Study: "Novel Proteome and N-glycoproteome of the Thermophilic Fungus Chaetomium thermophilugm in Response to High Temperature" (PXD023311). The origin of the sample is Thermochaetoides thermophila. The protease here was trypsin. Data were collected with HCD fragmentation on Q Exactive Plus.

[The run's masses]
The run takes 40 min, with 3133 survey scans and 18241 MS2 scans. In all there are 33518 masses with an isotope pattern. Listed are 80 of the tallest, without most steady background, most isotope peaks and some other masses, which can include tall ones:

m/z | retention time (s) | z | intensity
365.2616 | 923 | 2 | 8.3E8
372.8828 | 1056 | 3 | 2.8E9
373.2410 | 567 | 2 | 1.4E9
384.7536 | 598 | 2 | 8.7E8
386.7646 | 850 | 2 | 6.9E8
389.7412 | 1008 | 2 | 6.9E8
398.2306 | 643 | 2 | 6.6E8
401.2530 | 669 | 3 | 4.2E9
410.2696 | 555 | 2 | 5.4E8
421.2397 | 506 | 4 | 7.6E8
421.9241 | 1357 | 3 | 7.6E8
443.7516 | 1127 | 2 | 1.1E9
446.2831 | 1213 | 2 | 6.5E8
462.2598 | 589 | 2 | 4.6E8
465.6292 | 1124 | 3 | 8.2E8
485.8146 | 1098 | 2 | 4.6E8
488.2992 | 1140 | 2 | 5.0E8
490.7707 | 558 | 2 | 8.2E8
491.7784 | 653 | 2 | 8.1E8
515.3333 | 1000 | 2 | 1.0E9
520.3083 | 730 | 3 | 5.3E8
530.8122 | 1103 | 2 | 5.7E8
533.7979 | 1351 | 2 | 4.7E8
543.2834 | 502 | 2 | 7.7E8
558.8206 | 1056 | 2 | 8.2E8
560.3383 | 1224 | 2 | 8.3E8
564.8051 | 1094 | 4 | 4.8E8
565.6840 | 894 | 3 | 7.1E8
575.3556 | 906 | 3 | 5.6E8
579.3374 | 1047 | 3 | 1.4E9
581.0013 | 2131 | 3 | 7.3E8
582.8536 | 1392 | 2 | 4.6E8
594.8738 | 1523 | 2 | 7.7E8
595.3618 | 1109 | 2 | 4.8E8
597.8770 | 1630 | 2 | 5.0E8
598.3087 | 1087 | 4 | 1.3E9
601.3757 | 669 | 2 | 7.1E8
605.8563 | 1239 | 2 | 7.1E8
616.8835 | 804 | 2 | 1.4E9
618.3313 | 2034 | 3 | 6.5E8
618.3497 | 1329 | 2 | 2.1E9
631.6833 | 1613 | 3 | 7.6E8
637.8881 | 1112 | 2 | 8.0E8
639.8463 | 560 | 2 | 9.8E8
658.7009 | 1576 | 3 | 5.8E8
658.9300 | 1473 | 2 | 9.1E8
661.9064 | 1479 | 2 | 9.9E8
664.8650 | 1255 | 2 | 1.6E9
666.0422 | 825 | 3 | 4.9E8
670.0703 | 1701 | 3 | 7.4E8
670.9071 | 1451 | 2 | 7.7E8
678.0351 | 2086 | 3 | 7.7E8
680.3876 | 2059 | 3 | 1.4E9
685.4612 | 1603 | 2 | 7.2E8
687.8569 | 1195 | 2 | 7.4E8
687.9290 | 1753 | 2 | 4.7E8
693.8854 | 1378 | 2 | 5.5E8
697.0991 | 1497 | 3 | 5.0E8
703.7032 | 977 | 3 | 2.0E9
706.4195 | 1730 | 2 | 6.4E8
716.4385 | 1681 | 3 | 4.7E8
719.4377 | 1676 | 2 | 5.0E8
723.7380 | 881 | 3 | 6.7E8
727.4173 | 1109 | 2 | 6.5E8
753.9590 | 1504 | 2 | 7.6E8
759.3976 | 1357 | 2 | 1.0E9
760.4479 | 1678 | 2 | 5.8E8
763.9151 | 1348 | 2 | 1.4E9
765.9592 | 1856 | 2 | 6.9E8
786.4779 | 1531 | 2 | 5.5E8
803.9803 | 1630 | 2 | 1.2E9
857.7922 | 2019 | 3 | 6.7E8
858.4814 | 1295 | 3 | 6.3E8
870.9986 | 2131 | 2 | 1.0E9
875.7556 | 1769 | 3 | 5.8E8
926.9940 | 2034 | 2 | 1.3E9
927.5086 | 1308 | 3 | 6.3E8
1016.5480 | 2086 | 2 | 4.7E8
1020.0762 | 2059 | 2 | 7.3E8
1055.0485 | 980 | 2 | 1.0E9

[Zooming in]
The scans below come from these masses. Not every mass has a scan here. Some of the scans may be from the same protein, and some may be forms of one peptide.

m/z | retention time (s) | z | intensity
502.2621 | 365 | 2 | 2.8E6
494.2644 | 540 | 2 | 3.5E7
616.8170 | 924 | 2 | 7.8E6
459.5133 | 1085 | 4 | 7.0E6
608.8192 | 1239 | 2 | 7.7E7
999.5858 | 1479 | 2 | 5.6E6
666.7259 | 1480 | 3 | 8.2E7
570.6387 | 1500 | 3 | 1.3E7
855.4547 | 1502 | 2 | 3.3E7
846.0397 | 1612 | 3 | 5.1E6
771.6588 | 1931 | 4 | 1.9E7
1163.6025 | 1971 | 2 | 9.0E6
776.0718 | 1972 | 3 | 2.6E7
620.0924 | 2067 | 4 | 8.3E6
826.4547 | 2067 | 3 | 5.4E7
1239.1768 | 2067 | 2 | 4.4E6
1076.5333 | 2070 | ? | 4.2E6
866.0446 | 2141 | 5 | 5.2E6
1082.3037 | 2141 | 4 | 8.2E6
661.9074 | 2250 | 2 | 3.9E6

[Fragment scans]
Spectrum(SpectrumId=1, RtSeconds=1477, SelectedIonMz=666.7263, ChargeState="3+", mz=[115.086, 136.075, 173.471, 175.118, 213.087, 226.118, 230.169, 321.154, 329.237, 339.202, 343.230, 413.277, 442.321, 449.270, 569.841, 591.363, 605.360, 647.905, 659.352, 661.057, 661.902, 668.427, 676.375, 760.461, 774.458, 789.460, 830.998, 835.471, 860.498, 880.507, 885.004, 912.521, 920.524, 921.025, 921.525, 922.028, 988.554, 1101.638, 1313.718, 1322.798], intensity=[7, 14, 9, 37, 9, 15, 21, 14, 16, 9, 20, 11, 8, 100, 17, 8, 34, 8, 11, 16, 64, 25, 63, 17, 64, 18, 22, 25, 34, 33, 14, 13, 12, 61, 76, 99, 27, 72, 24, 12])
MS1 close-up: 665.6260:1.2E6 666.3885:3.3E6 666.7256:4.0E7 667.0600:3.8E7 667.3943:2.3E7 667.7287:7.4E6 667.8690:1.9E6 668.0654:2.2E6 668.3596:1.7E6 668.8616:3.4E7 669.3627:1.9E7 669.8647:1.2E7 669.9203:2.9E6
Ranked matches: {"[TMT6plex]-VLSRPDIQALPQIYR": "99%"}
From: Prohibitin (CTHT_0057460, G0SCJ5, Chaetomium thermophilum)
Peak identities: y1 175.118 | y5 676.375 | y6 789.460 | y7 860.498 | y8 988.554 | y9 1101.638 | y11 1313.718 | y14++ 835.471 | b1 329.237 | b2 442.321 | b4++ 343.230 | b6++ 449.270 | b8++ 569.841 | b9++ 605.360 | b10 1322.798 | b10++ 661.902 | b12++ 774.458 | b13++ 830.998 | y2-NH3 321.154 | y5-NH3 659.352 | b4-NH3 668.427 | b6-NH3 880.507 | prec-NH3+++ 661.057 | int PD 213.087 | int PQ 226.118 | int LPQ 339.202 | imm(Y) 136.075 | whole tag 230.169

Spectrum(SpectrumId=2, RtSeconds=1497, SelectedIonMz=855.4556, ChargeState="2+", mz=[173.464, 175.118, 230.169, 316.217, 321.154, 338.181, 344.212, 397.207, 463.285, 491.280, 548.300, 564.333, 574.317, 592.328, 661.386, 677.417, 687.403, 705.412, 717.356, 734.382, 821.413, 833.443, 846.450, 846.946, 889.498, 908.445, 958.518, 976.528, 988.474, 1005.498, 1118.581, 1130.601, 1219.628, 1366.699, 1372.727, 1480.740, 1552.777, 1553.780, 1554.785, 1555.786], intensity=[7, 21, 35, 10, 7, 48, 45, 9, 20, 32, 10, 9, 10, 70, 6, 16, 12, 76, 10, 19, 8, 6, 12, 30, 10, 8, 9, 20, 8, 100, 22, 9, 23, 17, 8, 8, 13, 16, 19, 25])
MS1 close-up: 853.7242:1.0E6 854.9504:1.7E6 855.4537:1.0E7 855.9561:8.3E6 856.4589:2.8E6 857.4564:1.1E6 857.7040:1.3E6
Ranked matches: {"[TMT6plex]-NFTLPSSPGIEYR": "99%"}
From: Arginine biosynthesis bifunctional protein ArgJ, mitochondrial (CTHT_0066530, G0SGJ3, Chaetomium thermophilum)
Peak identities: y1 175.118 | y2 338.181 | y6 734.382 | y7 821.413 | y8 908.445 | y9 1005.498 | y10 1118.581 | y11 1219.628 | y12 1366.699 | b1 344.212 | b2 491.280 | b3 592.328 | b4 705.412 | b6 889.498 | b7 976.528 | b9 1130.601 | b11 1372.727 | y2-NH3 321.154 | y6-NH3 717.356 | y9-NH3 988.474 | b3-H2O 574.317 | b4-H2O 687.403 | b7-H2O 958.518 | a1 316.217 | a2 463.285 | a3 564.333 | a4 677.417 | prec-H2O++ 846.450 | prec-NH3++ 846.946 | int PGIE 397.207 | whole tag 230.169

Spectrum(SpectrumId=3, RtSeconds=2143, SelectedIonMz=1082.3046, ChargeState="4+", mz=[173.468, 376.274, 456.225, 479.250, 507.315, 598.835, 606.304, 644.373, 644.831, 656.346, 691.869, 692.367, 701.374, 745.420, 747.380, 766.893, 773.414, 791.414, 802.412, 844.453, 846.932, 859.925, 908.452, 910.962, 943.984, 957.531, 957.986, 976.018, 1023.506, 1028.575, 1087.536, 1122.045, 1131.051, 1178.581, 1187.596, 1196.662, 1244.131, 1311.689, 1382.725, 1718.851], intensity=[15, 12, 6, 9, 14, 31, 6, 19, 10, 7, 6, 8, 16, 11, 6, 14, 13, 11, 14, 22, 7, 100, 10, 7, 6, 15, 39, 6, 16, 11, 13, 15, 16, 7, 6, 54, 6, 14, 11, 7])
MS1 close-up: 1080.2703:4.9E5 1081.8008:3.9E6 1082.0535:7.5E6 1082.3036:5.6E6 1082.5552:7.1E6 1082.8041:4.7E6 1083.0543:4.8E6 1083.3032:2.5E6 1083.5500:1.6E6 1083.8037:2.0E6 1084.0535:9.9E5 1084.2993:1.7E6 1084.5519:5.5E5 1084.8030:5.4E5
Ranked matches: {"[TMT6plex]-LMRDPDIMSIMADPVMQSILQQAQADPAALAEHMK[TMT6plex] selected as M+2": "98%"}
From: Putative heat shock protein (CTHT_0055270, G0SBY8, Chaetomium thermophilum)
Peak identities: y1 376.274 | y2 507.315 | y3 644.373 | y4 773.414 | y5 844.453 | y6 957.531 | y7 1028.575 | y9 1196.662 | y9++ 598.835 | y10 1311.689 | y10++ 656.346 | y11 1382.725 | y11++ 691.869 | y13++ 791.414 | y16++ 976.018 | b4 745.420 | b6++ 479.250 | b9++ 644.831 | b10++ 701.374 | b11++ 766.893 | b12++ 802.412 | b13 1718.851 | b13++ 859.925 | b14++ 908.452 | b15++ 957.986 | b16++ 1023.506 | b17++ 1087.536 | b18++ 1131.051 | b19++ 1187.596 | b20++ 1244.131 | y12-NH3++ 747.380 | y14-NH3++ 846.932 | y15-NH3++ 910.962 | b10-H2O++ 692.367 | b18-H2O++ 1122.045 | b19-H2O++ 1178.581 | int PVMQ 456.225

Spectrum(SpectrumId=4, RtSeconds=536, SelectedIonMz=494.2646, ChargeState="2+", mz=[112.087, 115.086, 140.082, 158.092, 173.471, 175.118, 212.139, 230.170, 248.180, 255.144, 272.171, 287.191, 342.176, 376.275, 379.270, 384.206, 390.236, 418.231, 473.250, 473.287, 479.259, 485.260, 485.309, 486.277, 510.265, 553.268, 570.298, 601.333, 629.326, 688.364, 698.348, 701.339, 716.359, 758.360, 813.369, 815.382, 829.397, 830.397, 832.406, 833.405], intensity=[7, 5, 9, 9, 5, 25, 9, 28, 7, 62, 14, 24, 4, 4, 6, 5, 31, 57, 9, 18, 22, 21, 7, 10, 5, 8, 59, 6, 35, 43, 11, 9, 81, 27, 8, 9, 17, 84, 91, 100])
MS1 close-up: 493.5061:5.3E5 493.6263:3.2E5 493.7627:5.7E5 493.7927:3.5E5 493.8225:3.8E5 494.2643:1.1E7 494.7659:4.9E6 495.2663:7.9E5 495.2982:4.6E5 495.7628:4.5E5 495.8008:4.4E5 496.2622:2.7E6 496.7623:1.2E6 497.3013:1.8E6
Ranked matches: {"[TMT6plex]-GMPGGSPR": "99%"}
From: Prohibitin (CTHT_0057460, G0SCJ5, Chaetomium thermophilum)
Peak identities: y1 175.118 | y2 272.171 | y5 473.250 | y6 570.298 | y7 701.339 | b1 287.191 | b2 418.231 | b5 629.326 | b6 716.359 | y1-NH3 158.092 | y2-NH3 255.144 | y3-NH3 342.176 | y6-NH3 553.268 | b6-H2O 698.348 | a2 390.236 | a5 601.333 | a6 688.364 | prec-H2O++ 485.260 | imm(R-NH3) 112.087 | whole tag 230.170

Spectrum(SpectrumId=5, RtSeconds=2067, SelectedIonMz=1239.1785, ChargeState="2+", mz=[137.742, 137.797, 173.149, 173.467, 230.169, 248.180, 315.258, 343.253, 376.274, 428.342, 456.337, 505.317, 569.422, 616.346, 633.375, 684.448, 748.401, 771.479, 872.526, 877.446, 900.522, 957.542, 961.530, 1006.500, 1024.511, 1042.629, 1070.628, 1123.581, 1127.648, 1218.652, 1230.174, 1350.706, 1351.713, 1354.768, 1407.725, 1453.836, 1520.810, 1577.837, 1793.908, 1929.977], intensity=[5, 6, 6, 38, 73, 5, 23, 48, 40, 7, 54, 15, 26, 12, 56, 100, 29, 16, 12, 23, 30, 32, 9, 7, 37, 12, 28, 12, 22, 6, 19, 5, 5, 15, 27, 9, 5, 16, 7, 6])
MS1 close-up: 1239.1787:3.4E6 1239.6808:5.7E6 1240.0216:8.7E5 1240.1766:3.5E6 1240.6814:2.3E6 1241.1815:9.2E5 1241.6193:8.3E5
Ranked matches: {"[TMT6plex]-LLLDSEGLGLNVFEDQEK[TMT6plex]": "99%"}
From: Prohibitin (CTHT_0057460, G0SCJ5, Chaetomium thermophilum)
Peak identities: y1 376.274 | y2 505.317 | y3 633.375 | y4 748.401 | y5 877.446 | y6 1024.511 | y7 1123.581 | y9 1350.706 | y10 1407.725 | y11 1520.810 | y12 1577.837 | y14 1793.908 | b1 343.253 | b2 456.337 | b3 569.422 | b4 684.448 | b5 771.479 | b6 900.522 | b7 957.542 | b8 1070.628 | b9 1127.648 | b11 1354.768 | b12 1453.836 | y3-NH3 616.346 | y6-H2O 1006.500 | a1 315.258 | a2 428.342 | a6 872.526 | a8 1042.629 | prec-H2O++ 1230.174 | whole tag 230.169 | y9 13C 1351.713

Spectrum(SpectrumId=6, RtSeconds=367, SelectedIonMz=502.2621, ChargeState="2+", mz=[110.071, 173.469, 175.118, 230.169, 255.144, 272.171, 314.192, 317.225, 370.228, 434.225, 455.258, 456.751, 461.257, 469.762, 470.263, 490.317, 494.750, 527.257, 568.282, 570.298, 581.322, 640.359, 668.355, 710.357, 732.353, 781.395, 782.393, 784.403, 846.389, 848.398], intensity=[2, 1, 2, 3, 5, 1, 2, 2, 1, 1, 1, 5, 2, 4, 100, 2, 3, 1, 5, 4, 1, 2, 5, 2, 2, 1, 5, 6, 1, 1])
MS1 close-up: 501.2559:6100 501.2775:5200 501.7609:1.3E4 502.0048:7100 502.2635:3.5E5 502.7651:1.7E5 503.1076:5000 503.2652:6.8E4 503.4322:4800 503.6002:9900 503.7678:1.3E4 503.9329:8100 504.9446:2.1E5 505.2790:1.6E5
Compared with scan 4, the neutral mass is about 16.00 Da heavier. Recurring here: scan 4's y1, y2 and y6. Moved by the same mass: that scan's b2 to 434.225, b6 to 732.353.
Ranked matches: {"[TMT6plex]-GM[Oxidation]PGGSPR": "90%"}
From: Prohibitin (CTHT_0057460, G0SCJ5, Chaetomium thermophilum)
Peak identities: y1 175.118 | y2 272.171 | y6 570.298 | b2 434.225 | b6 732.353 | y2-NH3 255.144 | b2-CH4SO 370.228 | b5-CH4SO 581.322 | b6-CH4SO 668.355 | prec-CH4SO++ 470.263 | whole tag 230.169

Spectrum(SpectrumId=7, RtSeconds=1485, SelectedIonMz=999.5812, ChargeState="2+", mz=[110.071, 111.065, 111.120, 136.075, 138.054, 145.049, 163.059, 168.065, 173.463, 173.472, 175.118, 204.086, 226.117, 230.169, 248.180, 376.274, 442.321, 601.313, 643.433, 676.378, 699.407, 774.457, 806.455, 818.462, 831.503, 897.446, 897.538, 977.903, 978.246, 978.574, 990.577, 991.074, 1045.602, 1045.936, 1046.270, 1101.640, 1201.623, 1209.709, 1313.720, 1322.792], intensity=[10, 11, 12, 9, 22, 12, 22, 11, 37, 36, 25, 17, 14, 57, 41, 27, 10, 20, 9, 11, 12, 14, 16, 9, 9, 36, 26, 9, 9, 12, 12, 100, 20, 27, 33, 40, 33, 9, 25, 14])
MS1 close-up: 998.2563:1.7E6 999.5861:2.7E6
Same neutral mass as scan 1, at another charge and at about the same time. Recurring here: scan 1's b2, b10, b12++, y1, y5, y9 and y11.
Ranked matches: {"[TMT6plex]-VLSRPDIQALPQIYR": "99%"}
From: Prohibitin (CTHT_0057460, G0SCJ5, Chaetomium thermophilum)
Peak identities: y1 175.118 | y5 676.378 | y9 1101.640 | y11 1313.720 | b2 442.321 | b6 897.538 | b9 1209.709 | b10 1322.792 | b12++ 774.457 | prec-H2O++ 990.577 | prec-NH3++ 991.074 | imm(Y) 136.075 | whole tag 230.169

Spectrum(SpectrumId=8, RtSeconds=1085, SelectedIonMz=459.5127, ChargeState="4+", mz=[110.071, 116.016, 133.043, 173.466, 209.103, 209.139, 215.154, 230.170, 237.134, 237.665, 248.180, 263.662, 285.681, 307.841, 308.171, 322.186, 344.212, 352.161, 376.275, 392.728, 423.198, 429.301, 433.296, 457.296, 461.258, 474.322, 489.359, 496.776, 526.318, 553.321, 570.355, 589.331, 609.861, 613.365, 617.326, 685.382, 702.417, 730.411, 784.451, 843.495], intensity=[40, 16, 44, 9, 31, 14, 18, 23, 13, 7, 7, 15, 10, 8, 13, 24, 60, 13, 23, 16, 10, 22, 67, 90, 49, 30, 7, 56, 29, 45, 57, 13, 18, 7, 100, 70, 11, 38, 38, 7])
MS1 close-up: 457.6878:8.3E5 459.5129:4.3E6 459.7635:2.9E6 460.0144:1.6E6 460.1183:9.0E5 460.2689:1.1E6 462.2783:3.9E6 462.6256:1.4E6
Ranked matches: {"[TMT6plex]-NIC[Carbamidomethyl]ILAHVDHGK[TMT6plex]": "99%"}
From: Ribosome assembly protein 1 (CTHT_0026940, G0S6U8, Chaetomium thermophilum)
Peak identities: y1 376.275 | y2 433.296 | y3 570.355 | y3++ 285.681 | y4 685.382 | y5 784.451 | y5++ 392.728 | y6++ 461.258 | y6+++ 307.841 | y7++ 496.776 | y8++ 553.321 | y9++ 609.861 | b1 344.212 | b2 457.296 | b3 617.326 | b4 730.411 | b5 843.495 | a2 429.301 | a3 589.331 | a4 702.417 | int AH 209.103 | int HV-CO 209.139 | int HV 237.134 | int AHV 308.171 | int LAH 322.186 | int HVD 352.161 | int AHVD 423.198 | imm(H) 110.071 | imm(C(cam)) 133.043 | whole tag 230.170

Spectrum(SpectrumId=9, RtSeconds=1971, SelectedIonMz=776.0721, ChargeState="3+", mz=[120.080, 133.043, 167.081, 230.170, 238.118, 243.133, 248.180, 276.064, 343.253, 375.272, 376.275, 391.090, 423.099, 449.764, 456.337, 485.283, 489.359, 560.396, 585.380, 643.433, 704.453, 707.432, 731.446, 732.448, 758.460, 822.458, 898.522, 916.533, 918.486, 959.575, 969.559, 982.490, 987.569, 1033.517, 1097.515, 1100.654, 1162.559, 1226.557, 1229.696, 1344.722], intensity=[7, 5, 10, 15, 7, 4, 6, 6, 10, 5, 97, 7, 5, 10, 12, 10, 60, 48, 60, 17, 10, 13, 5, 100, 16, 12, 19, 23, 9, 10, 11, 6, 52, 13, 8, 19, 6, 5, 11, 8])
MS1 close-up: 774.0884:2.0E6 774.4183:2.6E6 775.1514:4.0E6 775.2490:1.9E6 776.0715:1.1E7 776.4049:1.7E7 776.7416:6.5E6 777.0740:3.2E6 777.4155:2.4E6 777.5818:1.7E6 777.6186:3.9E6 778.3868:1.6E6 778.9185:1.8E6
Ranked matches: {"[TMT6plex]-LLEFPSALEDC[Carbamidomethyl]DM[Oxidation]AIK[TMT6plex]": "99%"}
From: Putative heat shock protein (CTHT_0055270, G0SBY8, Chaetomium thermophilum)
Peak identities: y1 376.275 | y2 489.359 | y3 560.396 | y4 707.432 | y5 822.458 | y6 982.490 | y7 1097.515 | y8 1226.557 | b1 343.253 | b2 456.337 | b3 585.380 | b4 732.448 | b6 916.533 | b7 987.569 | b8 1100.654 | b9 1229.696 | b10 1344.722 | y4-CH4SO 643.433 | y5-CH4SO 758.460 | y6-CH4SO 918.486 | y7-CH4SO 1033.517 | y8-CH4SO 1162.559 | b6-H2O 898.522 | b7-H2O 969.559 | a4 704.453 | a7 959.575 | int LE 243.133 | int DC[Carbamidomethyl] 276.064 | int DC[Carbamidomethyl]D 391.090 | int C[Carbamidomethyl]DM[Oxidation] 423.099 | imm(F) 120.080 | imm(C(cam)) 133.043 | whole tag 230.170

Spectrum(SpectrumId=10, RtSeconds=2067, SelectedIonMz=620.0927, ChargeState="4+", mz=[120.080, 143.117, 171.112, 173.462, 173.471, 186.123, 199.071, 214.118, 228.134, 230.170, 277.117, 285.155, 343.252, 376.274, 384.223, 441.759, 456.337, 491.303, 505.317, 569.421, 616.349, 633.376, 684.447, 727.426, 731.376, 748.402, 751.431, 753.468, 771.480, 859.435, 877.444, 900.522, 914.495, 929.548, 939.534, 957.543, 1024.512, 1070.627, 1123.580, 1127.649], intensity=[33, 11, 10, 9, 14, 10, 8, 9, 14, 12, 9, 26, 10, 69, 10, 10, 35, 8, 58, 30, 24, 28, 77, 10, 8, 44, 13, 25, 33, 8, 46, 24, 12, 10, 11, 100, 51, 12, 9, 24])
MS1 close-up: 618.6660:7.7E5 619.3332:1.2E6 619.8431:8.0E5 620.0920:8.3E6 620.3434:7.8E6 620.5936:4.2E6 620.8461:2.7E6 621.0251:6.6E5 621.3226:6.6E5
Same neutral mass as scan 5, in a different charge state and at about the same time. Recurring here: that scan's b9, y1, y2, y3, y4, y5, y6 and y7.
Ranked matches: {"[TMT6plex]-LLLDSEGLGLNVFEDQEK[TMT6plex]": "99%"}
From: Prohibitin (CTHT_0057460, G0SCJ5, Chaetomium thermophilum)
Peak identities: y1 376.274 | y2 505.317 | y3 633.376 | y4 748.402 | y5 877.444 | y6 1024.512 | y7 1123.580 | b1 343.252 | b2 456.337 | b3 569.421 | b4 684.447 | b5 771.480 | b6 900.522 | b7 957.543 | b8 1070.627 | b9 1127.649 | y3-NH3 616.349 | y4-NH3 731.376 | y5-H2O 859.435 | b5-H2O 753.468 | b7-H2O 939.534 | a7 929.548 | int GL-CO 143.117 | int GL 171.112 | int NV-CO 186.123 | int NV 214.118 | int LN 228.134 | int FE 277.117 | int GLN 285.155 | int GLNV 384.223 | imm(F) 120.080 | whole tag 230.170

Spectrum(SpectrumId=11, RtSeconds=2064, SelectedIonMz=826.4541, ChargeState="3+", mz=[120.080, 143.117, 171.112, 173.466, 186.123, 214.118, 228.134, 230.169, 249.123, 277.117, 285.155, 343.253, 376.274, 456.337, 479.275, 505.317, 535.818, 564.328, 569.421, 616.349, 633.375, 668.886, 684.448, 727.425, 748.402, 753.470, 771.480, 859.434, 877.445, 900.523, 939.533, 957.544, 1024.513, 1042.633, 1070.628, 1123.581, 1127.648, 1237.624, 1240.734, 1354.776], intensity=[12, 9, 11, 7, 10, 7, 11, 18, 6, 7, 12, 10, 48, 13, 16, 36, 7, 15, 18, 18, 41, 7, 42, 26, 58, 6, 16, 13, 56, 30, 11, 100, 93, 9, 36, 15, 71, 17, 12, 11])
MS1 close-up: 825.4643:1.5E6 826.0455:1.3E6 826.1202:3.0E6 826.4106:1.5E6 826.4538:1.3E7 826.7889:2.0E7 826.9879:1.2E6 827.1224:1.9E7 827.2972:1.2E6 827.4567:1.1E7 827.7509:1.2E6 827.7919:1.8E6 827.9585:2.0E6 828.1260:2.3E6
Same neutral mass as scan 10, in a different charge state and at about the same time. Shared peaks include that scan's b9, y1, y2, y3, y4, y5, y6 and y7.
Ranked matches: {"[TMT6plex]-LLLDSEGLGLNVFEDQEK[TMT6plex]": "99%"}
From: Prohibitin (CTHT_0057460, G0SCJ5, Chaetomium thermophilum)
Peak identities: y1 376.274 | y2 505.317 | y3 633.375 | y4 748.402 | y5 877.445 | y6 1024.513 | y7 1123.581 | y8 1237.624 | b1 343.253 | b2 456.337 | b3 569.421 | b4 684.448 | b5 771.480 | b6 900.523 | b7 957.544 | b8 1070.628 | b9 1127.648 | b10 1240.734 | b11 1354.776 | y3-NH3 616.349 | y5-H2O 859.434 | b5-H2O 753.470 | b7-H2O 939.533 | a8 1042.633 | int GL-CO 143.117 | int GL 171.112 | int NV-CO 186.123 | int NV 214.118 | int LN 228.134 | int FE-CO 249.123 | int FE 277.117 | int GLN 285.155 | imm(F) 120.080 | whole tag 230.169

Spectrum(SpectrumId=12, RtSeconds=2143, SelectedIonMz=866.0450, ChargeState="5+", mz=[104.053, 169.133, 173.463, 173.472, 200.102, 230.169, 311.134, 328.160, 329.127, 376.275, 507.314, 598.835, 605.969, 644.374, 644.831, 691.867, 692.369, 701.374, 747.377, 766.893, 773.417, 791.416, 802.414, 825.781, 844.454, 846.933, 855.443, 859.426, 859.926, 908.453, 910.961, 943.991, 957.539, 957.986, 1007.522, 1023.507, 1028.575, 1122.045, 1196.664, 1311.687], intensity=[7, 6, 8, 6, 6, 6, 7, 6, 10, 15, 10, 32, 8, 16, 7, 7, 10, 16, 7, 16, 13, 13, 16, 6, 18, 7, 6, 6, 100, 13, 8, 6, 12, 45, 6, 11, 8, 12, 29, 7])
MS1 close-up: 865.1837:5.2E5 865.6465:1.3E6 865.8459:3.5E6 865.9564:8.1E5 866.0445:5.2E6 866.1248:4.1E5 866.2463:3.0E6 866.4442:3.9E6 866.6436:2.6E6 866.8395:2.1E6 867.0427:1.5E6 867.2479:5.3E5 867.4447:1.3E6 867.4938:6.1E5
Ranked matches: {"[TMT6plex]-LMRDPDIMSIMADPVMQSILQQAQADPAALAEHMK[TMT6plex] selected as M+2": "95%"}
From: Putative heat shock protein (CTHT_0055270, G0SBY8, Chaetomium thermophilum)
Peak identities: y1 376.275 | y2 507.314 | y3 644.374 | y4 773.417 | y5 844.454 | y6 957.539 | y7 1028.575 | y9 1196.664 | y9++ 598.835 | y10 1311.687 | y11++ 691.867 | y13++ 791.416 | y14++ 855.443 | b9++ 644.831 | b10++ 701.374 | b11++ 766.893 | b12++ 802.414 | b13++ 859.926 | b14++ 908.453 | b15++ 957.986 | b16++ 1023.507 | y12-NH3++ 747.377 | y14-NH3++ 846.933 | y15-NH3++ 910.961 | b10-H2O++ 692.369 | b18-H2O++ 1122.045 | int QA 200.102 | int QQA 328.160 | imm(M) 104.053 | whole tag 230.169

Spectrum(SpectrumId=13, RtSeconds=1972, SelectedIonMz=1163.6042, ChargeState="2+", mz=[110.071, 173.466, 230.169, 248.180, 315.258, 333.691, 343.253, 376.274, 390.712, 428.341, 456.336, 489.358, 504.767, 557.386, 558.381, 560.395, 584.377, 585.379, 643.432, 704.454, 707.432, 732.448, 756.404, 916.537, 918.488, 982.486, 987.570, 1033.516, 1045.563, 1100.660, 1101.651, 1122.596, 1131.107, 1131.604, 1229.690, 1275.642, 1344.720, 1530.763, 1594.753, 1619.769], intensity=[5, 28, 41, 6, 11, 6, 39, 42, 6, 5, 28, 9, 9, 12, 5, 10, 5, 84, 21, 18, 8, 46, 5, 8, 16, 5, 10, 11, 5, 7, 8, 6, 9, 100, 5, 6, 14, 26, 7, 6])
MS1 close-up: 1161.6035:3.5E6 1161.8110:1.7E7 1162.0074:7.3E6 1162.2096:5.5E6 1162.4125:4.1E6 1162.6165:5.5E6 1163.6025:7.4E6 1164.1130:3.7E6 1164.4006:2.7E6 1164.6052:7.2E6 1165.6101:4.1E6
The same neutral mass as scan 9, in a different charge state and at about the same time. The peaks in common include scan 9's b8, b9, b10, y1, y2, y3, y4 and y6.
Ranked matches: {"[TMT6plex]-LLEFPSALEDC[Carbamidomethyl]DM[Oxidation]AIK[TMT6plex]": "99%"}
From: Putative heat shock protein (CTHT_0055270, G0SBY8, Chaetomium thermophilum)
Peak identities: y1 376.274 | y2 489.358 | y3 560.395 | y4 707.432 | y6 982.486 | y12 1594.753 | b1 343.253 | b2 456.336 | b3 585.379 | b4 732.448 | b6 916.537 | b7 987.570 | b8 1100.660 | b9 1229.690 | b10 1344.720 | b12 1619.769 | y4-CH4SO 643.432 | y6-CH4SO 918.488 | y7-CH4SO 1033.516 | y9-CH4SO 1275.642 | y12-CH4SO 1530.763 | a1 315.258 | a2 428.341 | a3 557.386 | a4 704.454 | prec-CH4SO++ 1131.604 | whole tag 230.169

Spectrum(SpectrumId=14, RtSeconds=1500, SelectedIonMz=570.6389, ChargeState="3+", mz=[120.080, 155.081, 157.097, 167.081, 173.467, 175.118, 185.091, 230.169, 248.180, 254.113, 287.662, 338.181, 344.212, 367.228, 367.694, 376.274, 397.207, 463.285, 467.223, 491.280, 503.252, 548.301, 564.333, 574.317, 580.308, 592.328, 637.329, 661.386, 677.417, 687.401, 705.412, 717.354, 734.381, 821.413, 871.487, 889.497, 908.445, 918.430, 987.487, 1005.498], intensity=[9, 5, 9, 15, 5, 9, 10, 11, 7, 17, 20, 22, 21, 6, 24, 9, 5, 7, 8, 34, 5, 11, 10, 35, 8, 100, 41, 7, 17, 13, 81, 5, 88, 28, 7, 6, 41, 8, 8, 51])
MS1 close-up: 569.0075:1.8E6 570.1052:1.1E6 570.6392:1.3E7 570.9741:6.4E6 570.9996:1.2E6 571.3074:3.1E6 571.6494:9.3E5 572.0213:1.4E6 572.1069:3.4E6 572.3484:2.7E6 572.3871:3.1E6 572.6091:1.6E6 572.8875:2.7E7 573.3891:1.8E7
The same neutral mass as scan 2, in a different charge state and at about the same time. Shared peaks include scan 2's b4, b6, y1, y2, y6, y7, y8 and y9.
Ranked matches: {"[TMT6plex]-NFTLPSSPGIEYR": "99%"}
From: Arginine biosynthesis bifunctional protein ArgJ, mitochondrial (CTHT_0066530, G0SGJ3, Chaetomium thermophilum)
Peak identities: y1 175.118 | y2 338.181 | y3 467.223 | y4 580.308 | y5 637.329 | y6 734.381 | y6++ 367.694 | y7 821.413 | y8 908.445 | y9 1005.498 | y9++ 503.252 | b1 344.212 | b2 491.280 | b3 592.328 | b4 705.412 | b6 889.497 | y6-NH3 717.354 | y9-H2O 987.487 | b3-H2O 574.317 | b4-H2O 687.401 | b6-H2O 871.487 | a2 463.285 | a3 564.333 | a4 677.417 | int PG 155.081 | int PS-CO 157.097 | int PS-H2O 167.081 | int PS 185.091 | int PGIE 397.207 | imm(F) 120.080 | whole tag 230.169

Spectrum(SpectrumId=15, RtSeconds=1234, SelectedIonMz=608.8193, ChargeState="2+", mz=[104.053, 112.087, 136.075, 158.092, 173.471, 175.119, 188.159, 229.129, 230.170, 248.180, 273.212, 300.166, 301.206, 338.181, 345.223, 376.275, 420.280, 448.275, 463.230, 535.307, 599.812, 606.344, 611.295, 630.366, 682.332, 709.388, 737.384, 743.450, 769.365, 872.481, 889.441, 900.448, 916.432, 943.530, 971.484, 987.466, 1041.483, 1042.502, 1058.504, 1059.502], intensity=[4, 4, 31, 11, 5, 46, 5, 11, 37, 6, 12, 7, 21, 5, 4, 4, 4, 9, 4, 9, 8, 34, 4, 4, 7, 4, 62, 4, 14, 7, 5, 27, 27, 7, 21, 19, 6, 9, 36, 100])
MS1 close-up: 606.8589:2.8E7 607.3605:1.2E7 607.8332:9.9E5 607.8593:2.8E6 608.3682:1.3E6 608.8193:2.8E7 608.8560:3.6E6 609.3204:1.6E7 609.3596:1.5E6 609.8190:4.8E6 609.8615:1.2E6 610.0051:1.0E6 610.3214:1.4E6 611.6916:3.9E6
Ranked matches: {"[TMT6plex]-AFSAMYAAR": "99%"}
From: Putative heat shock protein (CTHT_0055270, G0SBY8, Chaetomium thermophilum)
Peak identities: y1 175.119 | y5 611.295 | y6 682.332 | y7 769.365 | y8 916.432 | b1 301.206 | b2 448.275 | b3 535.307 | b4 606.344 | b5 737.384 | b6 900.448 | b7 971.484 | y1-NH3 158.092 | y2-NH3 229.129 | y3-NH3 300.166 | y4-NH3 463.230 | a1 273.212 | a2 420.280 | a5 709.388 | prec-H2O++ 599.812 | imm(M) 104.053 | imm(R-NH3) 112.087 | imm(Y) 136.075 | whole tag 230.170

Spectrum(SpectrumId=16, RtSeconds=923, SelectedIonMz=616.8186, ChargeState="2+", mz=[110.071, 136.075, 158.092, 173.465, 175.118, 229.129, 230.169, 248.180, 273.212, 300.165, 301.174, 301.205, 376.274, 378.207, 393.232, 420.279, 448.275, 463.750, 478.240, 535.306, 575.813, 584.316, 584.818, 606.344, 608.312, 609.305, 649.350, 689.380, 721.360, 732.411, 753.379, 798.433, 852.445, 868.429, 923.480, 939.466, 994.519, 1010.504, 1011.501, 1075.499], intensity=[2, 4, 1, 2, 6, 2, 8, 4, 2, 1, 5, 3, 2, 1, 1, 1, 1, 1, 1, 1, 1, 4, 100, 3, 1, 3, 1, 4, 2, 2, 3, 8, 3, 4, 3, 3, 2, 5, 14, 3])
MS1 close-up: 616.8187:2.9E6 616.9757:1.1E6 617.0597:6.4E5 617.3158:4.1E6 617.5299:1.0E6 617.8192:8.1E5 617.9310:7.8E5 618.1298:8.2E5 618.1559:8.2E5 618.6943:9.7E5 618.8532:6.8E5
Compared with scan 15, the neutral mass is about 16.00 Da heavier. The peaks in common include scan 15's b1, b2, b3, b4 and y1. Moved by the same mass: that scan's b5 to 753.379.
Ranked matches: {"[TMT6plex]-AFSAM[Oxidation]YAAR": "90%"}
From: Putative heat shock protein (CTHT_0055270, G0SBY8, Chaetomium thermophilum)
Peak identities: y1 175.118 | b1 301.205 | b2 448.275 | b3 535.306 | b4 606.344 | b5 753.379 | y1-NH3 158.092 | y2-NH3 229.129 | y3-NH3 300.165 | y7-CH4SO 721.360 | y8-CH4SO 868.429 | b5-CH4SO 689.380 | b6-CH4SO 852.445 | b7-CH4SO 923.480 | b8-CH4SO 994.519 | a1 273.212 | a2 420.279 | prec-CH4SO++ 584.818 | imm(Y) 136.075 | whole tag 230.169

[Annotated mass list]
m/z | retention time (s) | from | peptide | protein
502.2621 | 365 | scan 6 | [TMT6plex]-GM[Oxidation]PGGSPR | Prohibitin (G0SCJ5)
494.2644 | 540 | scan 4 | [TMT6plex]-GMPGGSPR | Prohibitin (G0SCJ5)
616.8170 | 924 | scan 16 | [TMT6plex]-AFSAM[Oxidation]YAAR | Putative heat shock protein (G0SBY8)
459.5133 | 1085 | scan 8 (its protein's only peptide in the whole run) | [TMT6plex]-NIC[Carbamidomethyl]ILAHVDHGK[TMT6plex] | Ribosome assembly protein 1 (G0S6U8) (rests on one peptide)
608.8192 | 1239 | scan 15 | [TMT6plex]-AFSAMYAAR | Putative heat shock protein (G0SBY8)
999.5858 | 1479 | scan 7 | [TMT6plex]-VLSRPDIQALPQIYR | Prohibitin (G0SCJ5)
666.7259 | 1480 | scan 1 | [TMT6plex]-VLSRPDIQALPQIYR | Prohibitin (G0SCJ5)
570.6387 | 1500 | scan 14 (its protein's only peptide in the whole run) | [TMT6plex]-NFTLPSSPGIEYR | Arginine biosynthesis bifunctional protein ArgJ, mitochondrial (G0SGJ3) (rests on one peptide)
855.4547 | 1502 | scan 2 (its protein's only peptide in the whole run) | [TMT6plex]-NFTLPSSPGIEYR | Arginine biosynthesis bifunctional protein ArgJ, mitochondrial (G0SGJ3) (rests on one peptide)
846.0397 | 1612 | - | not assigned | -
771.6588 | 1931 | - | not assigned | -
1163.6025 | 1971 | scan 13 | [TMT6plex]-LLEFPSALEDC[Carbamidomethyl]DM[Oxidation]AIK[TMT6plex] | Putative heat shock protein (G0SBY8)
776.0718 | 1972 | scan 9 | [TMT6plex]-LLEFPSALEDC[Carbamidomethyl]DM[Oxidation]AIK[TMT6plex] | Putative heat shock protein (G0SBY8)
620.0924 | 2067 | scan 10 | [TMT6plex]-LLLDSEGLGLNVFEDQEK[TMT6plex] | Prohibitin (G0SCJ5)
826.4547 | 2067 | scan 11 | [TMT6plex]-LLLDSEGLGLNVFEDQEK[TMT6plex] | Prohibitin (G0SCJ5)
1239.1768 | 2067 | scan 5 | [TMT6plex]-LLLDSEGLGLNVFEDQEK[TMT6plex] | Prohibitin (G0SCJ5)
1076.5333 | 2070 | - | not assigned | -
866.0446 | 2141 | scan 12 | [TMT6plex]-LMRDPDIMSIMADPVMQSILQQAQADPAALAEHMK[TMT6plex] selected as M+2 | Putative heat shock protein (G0SBY8)
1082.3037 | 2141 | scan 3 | [TMT6plex]-LMRDPDIMSIMADPVMQSILQQAQADPAALAEHMK[TMT6plex] selected as M+2 | Putative heat shock protein (G0SBY8)
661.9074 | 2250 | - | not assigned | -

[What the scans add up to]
- Scans 1, 4, 5, 6, 7, 10 and 11: 3 peptides of Prohibitin (CTHT_0057460, G0SCJ5, Chaetomium thermophilum). These scans cover residues 29-36, 126-140 and 290-307 of its 308 residues.
- Scans 3, 9, 12, 13, 15 and 16: 3 peptides of Putative heat shock protein (CTHT_0055270, G0SBY8, Chaetomium thermophilum). These scans cover residues 438-453, 508-516 and 528-562 of its 583 residues.